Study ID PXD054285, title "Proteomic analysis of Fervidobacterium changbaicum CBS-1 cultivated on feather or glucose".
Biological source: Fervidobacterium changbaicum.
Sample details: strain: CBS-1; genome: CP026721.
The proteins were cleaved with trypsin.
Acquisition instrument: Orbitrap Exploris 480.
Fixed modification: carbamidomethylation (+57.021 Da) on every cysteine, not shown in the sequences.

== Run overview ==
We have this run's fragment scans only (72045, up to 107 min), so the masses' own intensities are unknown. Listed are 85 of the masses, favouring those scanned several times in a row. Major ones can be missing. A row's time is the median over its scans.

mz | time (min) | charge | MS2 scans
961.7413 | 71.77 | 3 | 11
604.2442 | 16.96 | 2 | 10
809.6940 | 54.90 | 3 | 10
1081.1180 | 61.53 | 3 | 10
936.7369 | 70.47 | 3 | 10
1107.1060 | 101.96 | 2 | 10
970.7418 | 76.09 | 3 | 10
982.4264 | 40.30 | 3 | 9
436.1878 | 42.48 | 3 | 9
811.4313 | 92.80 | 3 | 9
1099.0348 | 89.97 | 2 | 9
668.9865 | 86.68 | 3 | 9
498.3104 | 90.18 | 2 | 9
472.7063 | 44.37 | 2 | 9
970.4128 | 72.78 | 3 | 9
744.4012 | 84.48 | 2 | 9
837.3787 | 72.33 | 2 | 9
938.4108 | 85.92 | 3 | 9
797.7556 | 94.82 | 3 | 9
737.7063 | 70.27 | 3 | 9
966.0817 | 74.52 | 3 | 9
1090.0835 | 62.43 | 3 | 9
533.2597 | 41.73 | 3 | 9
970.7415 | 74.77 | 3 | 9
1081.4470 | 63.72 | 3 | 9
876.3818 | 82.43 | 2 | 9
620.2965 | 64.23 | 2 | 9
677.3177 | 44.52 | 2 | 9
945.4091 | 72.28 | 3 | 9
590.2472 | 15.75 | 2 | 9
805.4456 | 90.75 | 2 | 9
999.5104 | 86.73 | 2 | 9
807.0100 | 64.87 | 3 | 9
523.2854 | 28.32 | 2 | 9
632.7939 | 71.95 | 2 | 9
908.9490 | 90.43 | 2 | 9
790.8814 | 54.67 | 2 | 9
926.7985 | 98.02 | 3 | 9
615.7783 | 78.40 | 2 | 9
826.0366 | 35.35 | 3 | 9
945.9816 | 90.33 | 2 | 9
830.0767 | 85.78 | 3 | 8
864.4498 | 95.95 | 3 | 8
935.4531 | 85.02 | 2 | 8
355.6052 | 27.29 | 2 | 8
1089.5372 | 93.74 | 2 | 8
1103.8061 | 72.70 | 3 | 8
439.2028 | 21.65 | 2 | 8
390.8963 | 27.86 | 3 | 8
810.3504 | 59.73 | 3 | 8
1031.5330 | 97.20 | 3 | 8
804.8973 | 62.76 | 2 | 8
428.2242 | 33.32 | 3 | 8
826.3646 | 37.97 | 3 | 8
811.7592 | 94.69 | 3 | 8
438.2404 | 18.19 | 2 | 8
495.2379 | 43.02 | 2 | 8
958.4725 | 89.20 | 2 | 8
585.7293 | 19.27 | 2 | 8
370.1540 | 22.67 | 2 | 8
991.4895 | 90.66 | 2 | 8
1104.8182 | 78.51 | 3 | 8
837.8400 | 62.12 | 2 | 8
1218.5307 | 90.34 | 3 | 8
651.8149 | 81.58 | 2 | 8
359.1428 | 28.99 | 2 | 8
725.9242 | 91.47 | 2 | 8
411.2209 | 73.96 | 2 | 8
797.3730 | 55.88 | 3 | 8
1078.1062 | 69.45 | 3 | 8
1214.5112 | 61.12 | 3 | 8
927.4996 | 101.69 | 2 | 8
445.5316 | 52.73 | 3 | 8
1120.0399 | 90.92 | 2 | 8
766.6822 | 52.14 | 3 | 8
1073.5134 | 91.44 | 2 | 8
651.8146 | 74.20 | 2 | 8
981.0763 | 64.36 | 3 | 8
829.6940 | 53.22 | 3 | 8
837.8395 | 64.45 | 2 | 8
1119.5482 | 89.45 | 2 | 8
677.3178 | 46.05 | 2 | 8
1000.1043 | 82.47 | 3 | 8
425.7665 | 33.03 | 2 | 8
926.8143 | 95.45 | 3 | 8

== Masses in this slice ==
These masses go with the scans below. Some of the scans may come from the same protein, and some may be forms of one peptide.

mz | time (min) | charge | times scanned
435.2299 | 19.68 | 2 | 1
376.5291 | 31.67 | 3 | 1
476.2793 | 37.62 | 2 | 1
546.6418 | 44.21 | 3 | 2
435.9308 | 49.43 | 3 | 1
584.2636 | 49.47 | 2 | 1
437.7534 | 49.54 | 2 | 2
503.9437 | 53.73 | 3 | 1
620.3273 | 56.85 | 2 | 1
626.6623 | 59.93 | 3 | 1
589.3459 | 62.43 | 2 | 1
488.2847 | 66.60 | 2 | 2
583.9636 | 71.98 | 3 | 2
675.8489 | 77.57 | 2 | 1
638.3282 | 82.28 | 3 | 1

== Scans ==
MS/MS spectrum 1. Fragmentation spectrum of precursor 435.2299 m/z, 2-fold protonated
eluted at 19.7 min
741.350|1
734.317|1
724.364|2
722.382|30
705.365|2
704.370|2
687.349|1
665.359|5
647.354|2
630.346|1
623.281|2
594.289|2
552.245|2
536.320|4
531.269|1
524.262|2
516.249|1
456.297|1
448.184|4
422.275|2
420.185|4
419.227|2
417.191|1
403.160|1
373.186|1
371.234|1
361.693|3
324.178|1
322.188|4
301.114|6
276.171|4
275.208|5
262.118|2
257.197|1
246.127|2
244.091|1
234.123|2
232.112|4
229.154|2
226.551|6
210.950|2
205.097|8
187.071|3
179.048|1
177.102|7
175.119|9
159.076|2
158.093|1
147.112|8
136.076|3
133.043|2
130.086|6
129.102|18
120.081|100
Plausible peptides: {"FGENFKK": "99%"}
Source protein: PpiC domain-containing protein (CBS1_04910, A0ABX5QSI1)
Annotation: 120.08 -> F immonium | 722.38 -> y6 | 129.10 -> y1-H2O | 205.10 -> b2 | 147.11 -> y1 | 177.10 -> a2 | 130.09 -> y1-NH3 | 301.11 -> internal GEN | 665.36 -> y5 | 275.21 -> y2 | 276.17 -> internal FK | 536.32 -> y4 | 420.19 -> a4 | 448.18 -> b4 | 361.69 -> y6++ | 187.07 -> internal GE | 422.28 -> y3 | 234.12 -> internal NF-CO | 704.37 -> y6-H2O | 647.35 -> y5-H2O | 159.08 -> internal GE-CO | 262.12 -> internal NF | 244.09 -> internal EN | 257.20 -> y2-H2O | 324.18 -> y5-H2O++

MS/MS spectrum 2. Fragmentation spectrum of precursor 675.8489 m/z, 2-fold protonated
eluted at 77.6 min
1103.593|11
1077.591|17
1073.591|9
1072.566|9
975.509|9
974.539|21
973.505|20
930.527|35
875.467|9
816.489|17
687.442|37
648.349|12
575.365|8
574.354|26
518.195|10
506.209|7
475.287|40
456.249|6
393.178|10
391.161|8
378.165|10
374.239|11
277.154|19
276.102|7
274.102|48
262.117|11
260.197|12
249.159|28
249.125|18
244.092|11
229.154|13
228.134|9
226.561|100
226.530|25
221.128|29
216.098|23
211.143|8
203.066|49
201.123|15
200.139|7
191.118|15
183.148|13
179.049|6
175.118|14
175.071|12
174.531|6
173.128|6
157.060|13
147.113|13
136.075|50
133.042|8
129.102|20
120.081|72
Plausible peptides: {"SDAFNEIVTNLK": "99%"}
Source protein: PpiC domain-containing protein (CBS1_04910, A0ABX5QSI1)
Annotation: 120.08 -> F immonium | 203.07 -> b2 | 274.10 -> b3 | 475.29 -> y4 | 687.44 -> y6 | 930.53 -> y8 | 574.35 -> y5 | 129.10 -> y1-H2O | 1077.59 -> y9 | 816.49 -> y7 | 147.11 -> y1 | 175.07 -> a2 | 260.20 -> y2 | 374.24 -> y3 | 391.16 -> internal FNE

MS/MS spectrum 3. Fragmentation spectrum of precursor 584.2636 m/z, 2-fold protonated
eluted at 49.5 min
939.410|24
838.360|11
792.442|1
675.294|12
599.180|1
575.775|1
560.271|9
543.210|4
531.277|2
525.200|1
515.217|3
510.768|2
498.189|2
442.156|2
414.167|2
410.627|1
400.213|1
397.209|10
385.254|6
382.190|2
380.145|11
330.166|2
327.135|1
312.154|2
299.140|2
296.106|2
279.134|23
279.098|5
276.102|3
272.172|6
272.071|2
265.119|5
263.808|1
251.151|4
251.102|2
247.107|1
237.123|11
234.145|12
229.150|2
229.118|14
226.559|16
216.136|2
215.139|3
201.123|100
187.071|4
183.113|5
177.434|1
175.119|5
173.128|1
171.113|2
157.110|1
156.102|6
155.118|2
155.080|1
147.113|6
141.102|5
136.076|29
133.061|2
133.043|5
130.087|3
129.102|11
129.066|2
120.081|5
Plausible peptides: {"DITYDYYSK": "99%"}
Source protein: PpiC domain-containing protein (CBS1_04910, A0ABX5QSI1)
Annotation: 201.12 -> a2 | 136.08 -> Y immonium | 939.41 -> y7 | 229.12 -> b2 | 234.15 -> y2 | 675.29 -> y5 | 237.12 -> internal TY-CO | 129.10 -> y1-H2O | 380.15 -> internal TYD | 838.36 -> y6 | 397.21 -> y3 | 560.27 -> y4 | 147.11 -> y1 | 279.10 -> internal YD | 265.12 -> internal TY | 543.21 -> internal TYDY | 130.09 -> y1-NH3 | 215.14 -> internal IT | 216.14 -> y2-H2O | 330.17 -> b3 | 312.15 -> b3-H2O | 299.14 -> internal YY-CO | 414.17 -> internal YYS | 251.10 -> internal YS | 327.14 -> internal YY | 247.11 -> internal TY-H2O

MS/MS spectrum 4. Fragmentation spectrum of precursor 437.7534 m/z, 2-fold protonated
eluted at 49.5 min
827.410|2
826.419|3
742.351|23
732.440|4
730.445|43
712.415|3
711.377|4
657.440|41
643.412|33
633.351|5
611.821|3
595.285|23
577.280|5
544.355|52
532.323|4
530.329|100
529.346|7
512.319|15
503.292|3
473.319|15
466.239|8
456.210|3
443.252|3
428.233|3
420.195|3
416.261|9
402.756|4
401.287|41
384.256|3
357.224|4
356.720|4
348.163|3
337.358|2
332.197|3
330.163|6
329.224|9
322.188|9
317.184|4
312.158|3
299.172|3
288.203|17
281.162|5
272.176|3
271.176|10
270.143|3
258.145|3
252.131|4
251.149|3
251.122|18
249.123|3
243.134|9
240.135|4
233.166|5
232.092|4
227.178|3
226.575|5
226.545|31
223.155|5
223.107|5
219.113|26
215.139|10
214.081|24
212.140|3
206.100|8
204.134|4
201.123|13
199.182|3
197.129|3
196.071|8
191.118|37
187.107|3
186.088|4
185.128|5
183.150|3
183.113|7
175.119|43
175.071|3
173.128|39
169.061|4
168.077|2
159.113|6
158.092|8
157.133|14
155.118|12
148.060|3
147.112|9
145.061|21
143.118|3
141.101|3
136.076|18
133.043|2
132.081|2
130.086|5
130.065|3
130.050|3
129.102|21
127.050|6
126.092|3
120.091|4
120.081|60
Plausible peptides: {"GSSLEILR": "99%"}
Source protein: PpiC domain-containing protein (CBS1_04910, A0ABX5QSI1)
Annotation: 530.33 -> y4 | 730.45 -> y6 | 175.12 -> y1 | 401.29 -> y3 | 643.41 -> y5 | 214.08 -> b3-H2O | 145.06 -> b2 | 288.20 -> y2 | 512.32 -> y4-H2O | 271.18 -> y2-NH3 | 158.09 -> y1-NH3 | 127.05 -> b2-H2O | 330.16 -> internal SLE | 356.72 -> y6-H2O++ | 232.09 -> b3 | 443.25 -> internal SLEI | 456.21 -> b5-H2O | 384.26 -> y3-NH3

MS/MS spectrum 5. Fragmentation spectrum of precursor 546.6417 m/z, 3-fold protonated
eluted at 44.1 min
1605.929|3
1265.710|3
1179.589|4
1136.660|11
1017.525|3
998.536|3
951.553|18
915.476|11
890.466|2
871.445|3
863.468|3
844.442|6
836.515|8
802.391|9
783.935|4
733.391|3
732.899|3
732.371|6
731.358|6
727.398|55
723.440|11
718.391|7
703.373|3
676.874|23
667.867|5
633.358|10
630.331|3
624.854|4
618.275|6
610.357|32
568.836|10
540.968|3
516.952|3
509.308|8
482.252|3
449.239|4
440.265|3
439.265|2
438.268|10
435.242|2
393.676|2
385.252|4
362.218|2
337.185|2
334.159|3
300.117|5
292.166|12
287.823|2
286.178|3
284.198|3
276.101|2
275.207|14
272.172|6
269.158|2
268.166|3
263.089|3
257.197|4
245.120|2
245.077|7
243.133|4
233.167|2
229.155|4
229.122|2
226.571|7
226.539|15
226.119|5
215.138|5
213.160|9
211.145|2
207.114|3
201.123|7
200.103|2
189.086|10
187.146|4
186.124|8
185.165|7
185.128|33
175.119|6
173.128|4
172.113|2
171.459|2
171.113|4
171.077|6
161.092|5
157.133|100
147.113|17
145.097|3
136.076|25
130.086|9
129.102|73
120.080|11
Plausible peptides: {"ALTSEGKDLLTAYKK": "99%"}
Source protein: PpiC domain-containing protein (CBS1_04910, A0ABX5QSI1)
Annotation: 157.13 -> a2 | 129.10 -> y1-H2O | 727.40 -> y13++ | 185.13 -> b2 | 610.36 -> y5 | 136.08 -> Y immonium | 676.87 -> y12++ | 951.55 -> y8 | 147.11 -> y1 | 275.21 -> y2 | 292.17 -> internal YK | 723.44 -> y6 | 1136.66 -> y10 | 915.48 -> b9 | 438.27 -> y3 | 568.84 -> y10++ | 189.09 -> internal TS | 633.36 -> y11++ | 802.39 -> b8 | 130.09 -> y1-NH3 | 836.52 -> y7 | 186.12 -> internal GK | 509.31 -> y4 | 718.39 -> y13-H2O++ | 171.08 -> internal TS-H2O | 667.87 -> y12-H2O++ | 161.09 -> internal TS-CO | 215.14 -> internal LT | 783.94 -> y14++ | 257.20 -> y2-H2O | 449.24 -> b9-H2O++ | 1265.71 -> y11 | 286.18 -> b3 | 268.17 -> b3-H2O | 540.97 -> precursor-NH3+++

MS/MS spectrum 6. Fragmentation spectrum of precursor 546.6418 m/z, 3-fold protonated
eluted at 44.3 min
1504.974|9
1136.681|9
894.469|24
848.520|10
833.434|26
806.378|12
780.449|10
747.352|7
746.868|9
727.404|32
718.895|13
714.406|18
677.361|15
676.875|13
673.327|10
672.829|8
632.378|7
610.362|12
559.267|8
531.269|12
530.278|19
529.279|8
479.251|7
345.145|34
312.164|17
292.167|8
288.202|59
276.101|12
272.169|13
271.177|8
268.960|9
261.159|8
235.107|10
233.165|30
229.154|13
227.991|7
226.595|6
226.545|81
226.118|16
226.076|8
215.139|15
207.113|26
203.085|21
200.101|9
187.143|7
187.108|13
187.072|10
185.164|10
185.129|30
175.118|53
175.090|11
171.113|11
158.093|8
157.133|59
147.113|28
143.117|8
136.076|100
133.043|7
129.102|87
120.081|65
The same precursor as scan 5 and at about the same time. Shared peaks include scan 5's b2, y1, y5, y10, y12++ and y13++.
Plausible peptides: {"ALTSEGKDLLTAYKK": "90%"}
Source protein: PpiC domain-containing protein (CBS1_04910, A0ABX5QSI1)
Annotation: 136.08 -> Y immonium | 129.10 -> y1-H2O | 157.13 -> a2 | 727.40 -> y13++ | 185.13 -> b2 | 147.11 -> y1 | 676.88 -> y12++ | 718.90 -> y13-NH3++ | 610.36 -> y5 | 1136.68 -> y10 | 559.27 -> b6

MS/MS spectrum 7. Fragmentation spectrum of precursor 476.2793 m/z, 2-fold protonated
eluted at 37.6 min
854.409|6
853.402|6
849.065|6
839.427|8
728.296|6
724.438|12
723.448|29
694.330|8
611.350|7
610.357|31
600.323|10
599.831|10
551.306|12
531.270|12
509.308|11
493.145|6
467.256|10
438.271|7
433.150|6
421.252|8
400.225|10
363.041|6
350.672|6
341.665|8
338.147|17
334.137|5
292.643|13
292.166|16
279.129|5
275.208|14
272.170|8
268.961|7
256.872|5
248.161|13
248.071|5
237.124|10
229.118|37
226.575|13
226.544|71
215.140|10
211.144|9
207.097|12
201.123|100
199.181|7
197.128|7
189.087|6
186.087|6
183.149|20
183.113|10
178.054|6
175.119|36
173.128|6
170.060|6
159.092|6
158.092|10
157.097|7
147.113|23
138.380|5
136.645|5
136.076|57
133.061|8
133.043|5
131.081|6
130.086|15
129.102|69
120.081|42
Compared with scan 5, this peptide measures about 686.36 Da lighter. Recurring here: that scan's y1, y2, y3, y4, y5 and y6. Shifted by that mass: that scan's b9 to 229.12 (b2 here).
Plausible peptides: {"DLLTAYKK": "95%"}
Source protein: PpiC domain-containing protein (CBS1_04910, A0ABX5QSI1)
Annotation: 201.12 -> a2 | 129.10 -> y1-H2O | 136.08 -> Y immonium | 229.12 -> b2 | 610.36 -> y5 | 723.45 -> y6 | 147.11 -> y1 | 130.09 -> y1-NH3 | 275.21 -> y2 | 509.31 -> y4 | 438.27 -> y3

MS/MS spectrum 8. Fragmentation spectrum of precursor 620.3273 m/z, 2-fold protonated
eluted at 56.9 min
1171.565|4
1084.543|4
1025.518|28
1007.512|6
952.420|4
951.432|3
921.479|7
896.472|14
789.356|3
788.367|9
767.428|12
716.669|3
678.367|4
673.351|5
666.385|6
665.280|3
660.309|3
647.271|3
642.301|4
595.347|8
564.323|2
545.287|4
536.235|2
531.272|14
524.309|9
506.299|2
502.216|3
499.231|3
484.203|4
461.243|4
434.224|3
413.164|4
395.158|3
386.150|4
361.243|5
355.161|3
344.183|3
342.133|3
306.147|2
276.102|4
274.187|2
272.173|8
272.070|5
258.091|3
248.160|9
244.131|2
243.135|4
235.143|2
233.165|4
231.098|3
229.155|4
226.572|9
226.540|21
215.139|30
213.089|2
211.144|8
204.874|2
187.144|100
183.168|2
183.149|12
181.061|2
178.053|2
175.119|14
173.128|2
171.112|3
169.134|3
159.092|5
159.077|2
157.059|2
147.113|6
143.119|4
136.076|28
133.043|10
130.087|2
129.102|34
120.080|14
Plausible peptides: {"TLEETAAYLTK": "99%"}
Source protein: PpiC domain-containing protein (CBS1_04910, A0ABX5QSI1)
Annotation: 187.14 -> a2 | 129.10 -> y1-H2O | 215.14 -> b2 | 1025.52 -> y9 | 136.08 -> Y immonium | 896.47 -> y8 | 767.43 -> y7 | 248.16 -> y2 | 524.31 -> y4 | 595.35 -> y5 | 666.39 -> y6 | 147.11 -> y1 | 1007.51 -> y9-H2O | 361.24 -> y3 | 243.14 -> internal LE | 344.18 -> b3 | 231.10 -> internal ET | 130.09 -> y1-NH3 | 306.15 -> internal AAY | 213.09 -> internal ET-H2O | 244.13 -> internal TAA | 506.30 -> y4-H2O

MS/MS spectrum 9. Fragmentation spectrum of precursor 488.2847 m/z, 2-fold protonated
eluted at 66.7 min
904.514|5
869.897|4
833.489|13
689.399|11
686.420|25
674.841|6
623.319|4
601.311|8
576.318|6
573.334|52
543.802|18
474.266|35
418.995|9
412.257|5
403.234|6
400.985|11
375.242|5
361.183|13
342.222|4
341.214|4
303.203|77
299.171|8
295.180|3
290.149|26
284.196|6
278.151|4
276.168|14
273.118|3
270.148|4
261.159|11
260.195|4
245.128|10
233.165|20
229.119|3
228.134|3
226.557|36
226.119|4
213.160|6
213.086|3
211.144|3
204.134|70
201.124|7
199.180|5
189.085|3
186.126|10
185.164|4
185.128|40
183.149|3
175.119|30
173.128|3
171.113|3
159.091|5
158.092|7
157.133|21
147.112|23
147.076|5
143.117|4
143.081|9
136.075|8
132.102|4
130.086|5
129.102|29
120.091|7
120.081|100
Plausible peptides: {"AAFLVIADR": "99%"}
Source protein: PpiC domain-containing protein (CBS1_04910, A0ABX5QSI1)
Annotation: 120.08 -> F immonium | 573.33 -> y5 | 474.27 -> y4 | 175.12 -> y1 | 290.15 -> b3 | 686.42 -> b7 | 361.18 -> y3 | 833.49 -> y7 | 143.08 -> b2 | 158.09 -> y1-NH3 | 403.23 -> b4 | 284.20 -> internal VIA | 904.51 -> y8 | 375.24 -> a4 | 273.12 -> y2-NH3

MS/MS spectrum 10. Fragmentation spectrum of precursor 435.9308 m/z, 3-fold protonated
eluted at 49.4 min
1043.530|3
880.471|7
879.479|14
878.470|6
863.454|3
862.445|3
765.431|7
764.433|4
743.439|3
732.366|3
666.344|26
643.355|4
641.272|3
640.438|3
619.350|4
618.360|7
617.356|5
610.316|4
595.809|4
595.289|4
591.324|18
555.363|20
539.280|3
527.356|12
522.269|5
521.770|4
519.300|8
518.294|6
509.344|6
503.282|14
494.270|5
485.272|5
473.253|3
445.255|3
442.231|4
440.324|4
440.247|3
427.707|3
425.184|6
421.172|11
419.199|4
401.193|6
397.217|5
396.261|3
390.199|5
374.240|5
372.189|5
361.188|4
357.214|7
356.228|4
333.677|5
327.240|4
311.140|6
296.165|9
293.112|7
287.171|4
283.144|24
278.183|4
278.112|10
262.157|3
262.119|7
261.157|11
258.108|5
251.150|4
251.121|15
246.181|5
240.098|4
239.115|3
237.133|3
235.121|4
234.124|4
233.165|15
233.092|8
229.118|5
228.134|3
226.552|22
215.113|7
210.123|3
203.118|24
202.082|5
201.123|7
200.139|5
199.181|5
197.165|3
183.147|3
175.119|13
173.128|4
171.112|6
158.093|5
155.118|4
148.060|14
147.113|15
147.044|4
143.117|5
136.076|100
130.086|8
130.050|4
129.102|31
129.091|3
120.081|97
Plausible peptides: {"KVVLSIYEQVK": "99%"}
Source protein: PpiC domain-containing protein (CBS1_04910, A0ABX5QSI1)
Annotation: 136.08 -> Y immonium | 129.10 -> y1-H2O | 666.34 -> y5 | 147.11 -> y1 | 503.28 -> y4 | 527.36 -> b5 | 421.17 -> internal YEQ | 130.09 -> y1-NH3 | 357.21 -> y3-NH3 | 509.34 -> b5-H2O | 246.18 -> y2 | 333.68 -> y5++ | 485.27 -> y4-H2O | 374.24 -> y3 | 440.32 -> b4 | 356.23 -> y3-H2O | 155.12 -> b3-H2O++ | 327.24 -> b3 | 640.44 -> b6

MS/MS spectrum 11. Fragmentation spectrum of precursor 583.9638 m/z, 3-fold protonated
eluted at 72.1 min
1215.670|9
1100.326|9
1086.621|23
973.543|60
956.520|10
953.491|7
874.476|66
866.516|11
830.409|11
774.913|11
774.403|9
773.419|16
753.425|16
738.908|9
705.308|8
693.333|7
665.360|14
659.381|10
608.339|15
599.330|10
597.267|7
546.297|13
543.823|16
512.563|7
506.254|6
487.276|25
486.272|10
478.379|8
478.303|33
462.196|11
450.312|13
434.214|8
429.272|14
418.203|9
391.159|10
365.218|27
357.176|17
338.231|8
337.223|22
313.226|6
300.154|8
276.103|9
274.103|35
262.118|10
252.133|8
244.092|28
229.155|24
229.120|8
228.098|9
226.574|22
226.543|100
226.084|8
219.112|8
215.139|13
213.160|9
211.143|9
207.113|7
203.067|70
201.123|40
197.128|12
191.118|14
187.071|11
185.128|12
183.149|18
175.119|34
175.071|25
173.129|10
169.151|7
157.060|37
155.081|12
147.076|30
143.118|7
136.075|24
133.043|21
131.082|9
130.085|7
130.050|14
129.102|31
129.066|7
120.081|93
Relative to scan 2, the neutral mass is about 399.19 Da heavier. Recurring here: that scan's b2 and b3. Shifted by that mass: that scan's y1 to 546.30 (y4 here), y2 to 659.38 (y5 here), y3 to 773.42 (y6 here), y4 to 874.48 (y7 here), y5 to 973.54 (y8 here).
Plausible peptides: {"SDAFNEIVTNLKNER": "99%"}
Source protein: PpiC domain-containing protein (CBS1_04910, A0ABX5QSI1)
Annotation: 120.08 -> F immonium | 203.07 -> b2 | 874.48 -> y7 | 973.54 -> y8 | 274.10 -> b3 | 175.12 -> y1 | 175.07 -> a2 | 487.28 -> y8++ | 1086.62 -> y9 | 357.18 -> internal NEI | 773.42 -> y6 | 543.82 -> y9++ | 608.34 -> y10++ | 665.36 -> y11++ | 546.30 -> y4 | 462.20 -> internal AFNE | 599.33 -> y10-H2O++ | 659.38 -> y5 | 391.16 -> internal FNE | 956.52 -> y8-NH3 | 774.40 -> y13++ | 418.20 -> y3 | 738.91 -> y12++ | 1215.67 -> y10

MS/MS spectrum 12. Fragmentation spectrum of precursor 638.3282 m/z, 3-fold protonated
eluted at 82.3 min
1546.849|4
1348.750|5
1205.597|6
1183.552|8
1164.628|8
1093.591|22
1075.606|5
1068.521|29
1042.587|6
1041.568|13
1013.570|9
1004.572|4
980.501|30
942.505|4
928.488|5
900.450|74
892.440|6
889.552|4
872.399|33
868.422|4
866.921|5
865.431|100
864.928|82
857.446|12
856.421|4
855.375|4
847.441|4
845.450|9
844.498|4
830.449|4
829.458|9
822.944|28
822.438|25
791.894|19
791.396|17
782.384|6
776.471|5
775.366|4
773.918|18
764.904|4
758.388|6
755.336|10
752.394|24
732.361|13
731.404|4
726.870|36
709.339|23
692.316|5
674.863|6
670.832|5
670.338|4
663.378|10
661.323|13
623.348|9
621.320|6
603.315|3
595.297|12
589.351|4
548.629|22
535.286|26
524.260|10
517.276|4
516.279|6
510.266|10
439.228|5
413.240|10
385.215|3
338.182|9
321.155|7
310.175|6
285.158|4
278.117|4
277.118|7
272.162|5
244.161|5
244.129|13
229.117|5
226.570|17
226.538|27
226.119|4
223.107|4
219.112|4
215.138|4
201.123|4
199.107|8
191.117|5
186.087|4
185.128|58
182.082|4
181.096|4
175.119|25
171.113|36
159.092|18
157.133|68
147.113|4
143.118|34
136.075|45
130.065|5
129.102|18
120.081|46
Plausible peptides: {"IAFEIRDPVYNAWYR": "99%"}
Source protein: PpiC domain-containing protein (CBS1_04910, A0ABX5QSI1)
Annotation: 865.43 -> y13++ isotope | 864.93 -> y13++ | 900.45 -> y14++ | 157.13 -> a2 | 185.13 -> b2 | 120.08 -> F immonium | 136.08 -> Y immonium | 726.87 -> y11++ | 872.40 -> y6 | 1068.52 -> y8 | 175.12 -> y1 | 709.34 -> y5 | 791.89 -> y12++ isotope | 159.09 -> W immonium | 791.40 -> y12++ | 1041.57 -> b9 | 661.32 -> y10-H2O++ | 595.30 -> y4 | 524.26 -> y3 | 338.18 -> y2 | 845.45 -> b7 | 1013.57 -> a9 | 1183.55 -> y9 | 321.16 -> y2-NH3 | 277.12 -> internal FE | 782.38 -> y12-H2O++ | 692.32 -> y5-NH3 | 191.12 -> internal AF-CO | 670.34 -> y10++ | 856.42 -> y13-NH3++ | 855.38 -> y6-NH3 | 219.11 -> internal AF | 942.51 -> b8 | 186.09 -> internal NA | 385.22 -> internal IRD

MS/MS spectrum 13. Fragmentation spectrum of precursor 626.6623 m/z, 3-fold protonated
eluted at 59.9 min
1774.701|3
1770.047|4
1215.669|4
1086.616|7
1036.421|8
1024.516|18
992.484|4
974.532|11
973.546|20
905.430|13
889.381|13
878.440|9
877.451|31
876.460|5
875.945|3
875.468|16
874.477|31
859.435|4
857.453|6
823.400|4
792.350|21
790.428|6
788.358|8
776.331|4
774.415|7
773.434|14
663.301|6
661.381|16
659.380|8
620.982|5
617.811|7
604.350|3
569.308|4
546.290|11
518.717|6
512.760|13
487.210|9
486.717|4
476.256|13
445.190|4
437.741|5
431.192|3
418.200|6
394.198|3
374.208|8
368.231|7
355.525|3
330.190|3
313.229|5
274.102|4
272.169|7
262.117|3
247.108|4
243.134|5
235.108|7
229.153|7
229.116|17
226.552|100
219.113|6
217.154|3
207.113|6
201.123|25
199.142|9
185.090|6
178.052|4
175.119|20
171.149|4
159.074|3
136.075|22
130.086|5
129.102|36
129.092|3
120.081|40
Against scan 11, the neutral mass is about 128.10 Da heavier. Recurring here: scan 11's y4, y5, y6, y7, y8, y9, y10 and y13++.
Plausible peptides: {"KSDAFNEIVTNLKNER": "99%"}
Source protein: PpiC domain-containing protein (CBS1_04910, A0ABX5QSI1)
Annotation: 120.08 -> F immonium | 874.48 -> y7 | 792.35 -> b7 | 175.12 -> y1 | 973.55 -> y8 | 773.43 -> y6 | 905.43 -> b8 | 546.29 -> y4 | 659.38 -> y5 | 1086.62 -> y9 | 774.42 -> y13++ | 418.20 -> y3 | 663.30 -> b6 | 857.45 -> y7-NH3 | 437.74 -> y7++ | 620.98 -> precursor-NH3+++ | 1215.67 -> y10 | 274.10 -> internal SDA | 823.40 -> y14-NH3++ | 330.19 -> y5++

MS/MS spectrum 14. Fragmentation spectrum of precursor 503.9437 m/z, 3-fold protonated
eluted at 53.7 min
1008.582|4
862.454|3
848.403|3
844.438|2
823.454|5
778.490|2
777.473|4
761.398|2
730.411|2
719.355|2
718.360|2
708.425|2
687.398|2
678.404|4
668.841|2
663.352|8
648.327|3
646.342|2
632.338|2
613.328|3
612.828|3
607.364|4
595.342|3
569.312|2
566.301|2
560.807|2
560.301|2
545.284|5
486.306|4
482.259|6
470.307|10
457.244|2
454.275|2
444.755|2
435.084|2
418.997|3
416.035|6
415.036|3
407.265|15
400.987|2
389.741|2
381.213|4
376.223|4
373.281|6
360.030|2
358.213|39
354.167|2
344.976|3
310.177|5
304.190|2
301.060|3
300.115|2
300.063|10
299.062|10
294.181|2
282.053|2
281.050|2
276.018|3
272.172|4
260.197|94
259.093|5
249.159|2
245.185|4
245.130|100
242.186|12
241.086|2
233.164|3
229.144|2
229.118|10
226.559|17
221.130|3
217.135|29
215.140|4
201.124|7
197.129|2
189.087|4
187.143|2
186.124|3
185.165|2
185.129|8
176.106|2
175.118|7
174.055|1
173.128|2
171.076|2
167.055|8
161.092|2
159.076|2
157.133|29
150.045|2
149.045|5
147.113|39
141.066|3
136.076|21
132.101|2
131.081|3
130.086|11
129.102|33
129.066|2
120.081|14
Against scan 5, the neutral mass is about 128.09 Da lighter. The peaks in common include that scan's b2 and y1. Moved by the same mass: that scan's y3 to 310.18 (y2 here), y4 to 381.21 (y3 here), y5 to 482.26 (y4 here), y6 to 595.34 (y5 here), y7 to 708.43 (y6 here).
Plausible peptides: {"ALTSEGKDLLTAYK": "99%"}
Source protein: PpiC domain-containing protein (CBS1_04910, A0ABX5QSI1)
Annotation: 147.11 -> y1 | 129.10 -> y1-H2O | 157.13 -> a2 | 136.08 -> Y immonium | 130.09 -> y1-NH3 | 663.35 -> y12++ | 185.13 -> b2 | 482.26 -> y4 | 310.18 -> y2 | 823.45 -> y7 | 1008.58 -> y9 | 381.21 -> y3 | 613.33 -> y11++ isotope | 612.83 -> y11++ | 595.34 -> y5 | 569.31 -> y10++ | 560.81 -> y10-H2O++ isotope | 708.43 -> y6 | 560.30 -> y10-H2O++

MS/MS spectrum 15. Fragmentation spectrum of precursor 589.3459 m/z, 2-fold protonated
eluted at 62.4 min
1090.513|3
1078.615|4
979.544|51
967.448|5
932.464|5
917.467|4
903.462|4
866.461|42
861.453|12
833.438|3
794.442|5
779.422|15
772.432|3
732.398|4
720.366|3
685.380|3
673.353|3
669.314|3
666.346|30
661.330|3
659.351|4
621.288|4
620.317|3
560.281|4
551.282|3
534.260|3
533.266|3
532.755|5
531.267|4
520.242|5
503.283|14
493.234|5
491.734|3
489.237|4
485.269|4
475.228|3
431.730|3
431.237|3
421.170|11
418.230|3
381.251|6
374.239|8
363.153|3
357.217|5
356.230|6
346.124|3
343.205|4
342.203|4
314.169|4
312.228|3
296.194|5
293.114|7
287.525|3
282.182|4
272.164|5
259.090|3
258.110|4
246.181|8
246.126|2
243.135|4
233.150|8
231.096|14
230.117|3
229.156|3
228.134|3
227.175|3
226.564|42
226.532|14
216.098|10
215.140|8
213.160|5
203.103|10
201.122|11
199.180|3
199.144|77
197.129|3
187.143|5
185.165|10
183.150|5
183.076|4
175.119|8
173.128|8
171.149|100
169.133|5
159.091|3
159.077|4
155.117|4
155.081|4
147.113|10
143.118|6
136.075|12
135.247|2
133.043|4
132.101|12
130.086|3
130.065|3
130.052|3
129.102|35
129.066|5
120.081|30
Compared with scan 10, the neutral mass is about 128.09 Da lighter. Shared peaks include that scan's y1, y2, y3, y4 and y5. Shifted by that mass: that scan's b3 to 199.14 (b2 here), b4 to 312.23 (b3 here).
Plausible peptides: {"VVLSIYEQVK": "99%"}
Source protein: PpiC domain-containing protein (CBS1_04910, A0ABX5QSI1)
Annotation: 171.15 -> a2 | 199.14 -> b2 | 979.54 -> y8 | 866.46 -> y7 | 129.10 -> y1-H2O | 666.35 -> y5 | 779.42 -> y6 | 503.28 -> y4 | 136.08 -> Y immonium | 201.12 -> internal LS | 421.17 -> internal YEQ | 147.11 -> y1 | 185.17 -> internal VL-CO | 374.24 -> y3 | 173.13 -> internal LS-CO | 246.18 -> y2 | 293.11 -> internal YE | 381.25 -> b4-H2O | 356.23 -> y3-H2O | 520.24 -> internal YEQV | 213.16 -> internal VL | 357.22 -> y3-NH3 | 485.27 -> y4-H2O | 258.11 -> internal EQ | 1078.62 -> y9 | 130.09 -> y1-NH3 | 312.23 -> b3 | 228.13 -> internal QV | 229.16 -> y2-NH3
Probable co-eluting peptide: VFCLVGDVNR, 2+, precursor 589.80. Ions: 175.12 -> y1 | 560.28 -> y5 | 659.35 -> y6 | 772.43 -> y7 | 932.46 -> y8

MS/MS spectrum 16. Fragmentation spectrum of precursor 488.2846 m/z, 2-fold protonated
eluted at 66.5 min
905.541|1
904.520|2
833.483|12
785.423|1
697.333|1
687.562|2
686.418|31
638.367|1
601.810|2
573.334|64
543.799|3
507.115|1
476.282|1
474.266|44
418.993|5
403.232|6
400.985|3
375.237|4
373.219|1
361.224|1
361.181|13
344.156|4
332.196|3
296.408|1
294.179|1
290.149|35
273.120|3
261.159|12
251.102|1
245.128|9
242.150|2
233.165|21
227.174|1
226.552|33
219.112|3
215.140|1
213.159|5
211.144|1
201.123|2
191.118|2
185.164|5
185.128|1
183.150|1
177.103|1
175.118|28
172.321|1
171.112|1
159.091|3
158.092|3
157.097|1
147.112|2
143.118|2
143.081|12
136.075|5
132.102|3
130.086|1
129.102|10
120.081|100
The same precursor as scan 9 and at about the same time. Recurring here: that scan's b4, b7, y1, y3, y4, y5, y7 and y8.
Plausible peptides: {"AAFLVIADR": "99%"}
Source protein: PpiC domain-containing protein (CBS1_04910, A0ABX5QSI1)
Annotation: 120.08 -> F immonium | 573.33 -> y5 | 474.27 -> y4 | 290.15 -> b3 | 686.42 -> b7 | 175.12 -> y1 | 233.17 -> internal FL-CO | 361.18 -> y3 | 833.48 -> y7 | 261.16 -> internal FL | 143.08 -> b2 | 403.23 -> b4 | 185.16 -> internal LV-CO | 213.16 -> internal LV | 375.24 -> a4 | 344.16 -> y3-NH3 | 273.12 -> y2-NH3 | 158.09 -> y1-NH3 | 332.20 -> internal AFL | 219.11 -> internal AF | 904.52 -> y8 | 191.12 -> internal AF-CO | 185.13 -> internal IA

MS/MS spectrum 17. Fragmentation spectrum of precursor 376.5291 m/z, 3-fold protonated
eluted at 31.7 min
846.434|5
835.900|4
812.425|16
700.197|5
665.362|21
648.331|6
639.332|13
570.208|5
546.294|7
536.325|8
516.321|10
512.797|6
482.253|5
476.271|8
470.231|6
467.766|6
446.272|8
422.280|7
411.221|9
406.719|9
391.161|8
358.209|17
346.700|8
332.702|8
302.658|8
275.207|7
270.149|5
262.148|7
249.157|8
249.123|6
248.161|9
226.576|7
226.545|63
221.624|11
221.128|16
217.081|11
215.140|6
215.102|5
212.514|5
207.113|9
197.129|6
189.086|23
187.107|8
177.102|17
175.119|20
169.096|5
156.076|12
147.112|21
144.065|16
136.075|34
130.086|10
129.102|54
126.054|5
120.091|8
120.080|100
Plausible peptides: {"VDTFENFKK": "99%"}
Source protein: PpiC domain-containing protein (CBS1_04910, A0ABX5QSI1)
Annotation: 120.08 -> F immonium | 129.10 -> y1-H2O | 147.11 -> y1 | 665.36 -> y5 | 812.43 -> y6 | 130.09 -> y1-NH3 | 406.72 -> y6++ | 536.33 -> y4 | 391.16 -> internal FEN | 187.11 -> a2 | 275.21 -> y2 | 422.28 -> y3 | 648.33 -> y5-NH3 | 215.10 -> b2

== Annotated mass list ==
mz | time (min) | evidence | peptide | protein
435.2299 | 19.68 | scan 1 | FGENFKK | PpiC domain-containing protein (A0ABX5QSI1)
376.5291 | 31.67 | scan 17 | VDTFENFKK | PpiC domain-containing protein (A0ABX5QSI1)
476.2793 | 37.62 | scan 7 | DLLTAYKK | PpiC domain-containing protein (A0ABX5QSI1)
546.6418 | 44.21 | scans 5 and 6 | ALTSEGKDLLTAYKK | PpiC domain-containing protein (A0ABX5QSI1)
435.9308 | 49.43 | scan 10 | KVVLSIYEQVK | PpiC domain-containing protein (A0ABX5QSI1)
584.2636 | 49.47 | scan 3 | DITYDYYSK | PpiC domain-containing protein (A0ABX5QSI1)
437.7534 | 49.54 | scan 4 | GSSLEILR | PpiC domain-containing protein (A0ABX5QSI1)
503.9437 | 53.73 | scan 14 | ALTSEGKDLLTAYK | PpiC domain-containing protein (A0ABX5QSI1)
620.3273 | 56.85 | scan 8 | TLEETAAYLTK | PpiC domain-containing protein (A0ABX5QSI1)
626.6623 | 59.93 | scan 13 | KSDAFNEIVTNLKNER | PpiC domain-containing protein (A0ABX5QSI1)
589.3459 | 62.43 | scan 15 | VVLSIYEQVK | PpiC domain-containing protein (A0ABX5QSI1)
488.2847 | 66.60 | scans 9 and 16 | AAFLVIADR | PpiC domain-containing protein (A0ABX5QSI1)
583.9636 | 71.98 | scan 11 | SDAFNEIVTNLKNER | PpiC domain-containing protein (A0ABX5QSI1)
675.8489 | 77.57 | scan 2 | SDAFNEIVTNLK | PpiC domain-containing protein (A0ABX5QSI1)
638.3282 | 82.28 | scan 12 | IAFEIRDPVYNAWYR | PpiC domain-containing protein (A0ABX5QSI1)

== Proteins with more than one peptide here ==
- Scans 1, 2, 3, 4, 5, 6, 7, 8, 9, 10, 11, 12, 13, 14, 15, 16 and 17: 15 peptides of PpiC domain-containing protein (CBS1_04910, A0ABX5QSI1). These scans cover residues 52-62, 293-323, 330-359, 381-389, 411-429 and 440-448 of its 569 residues.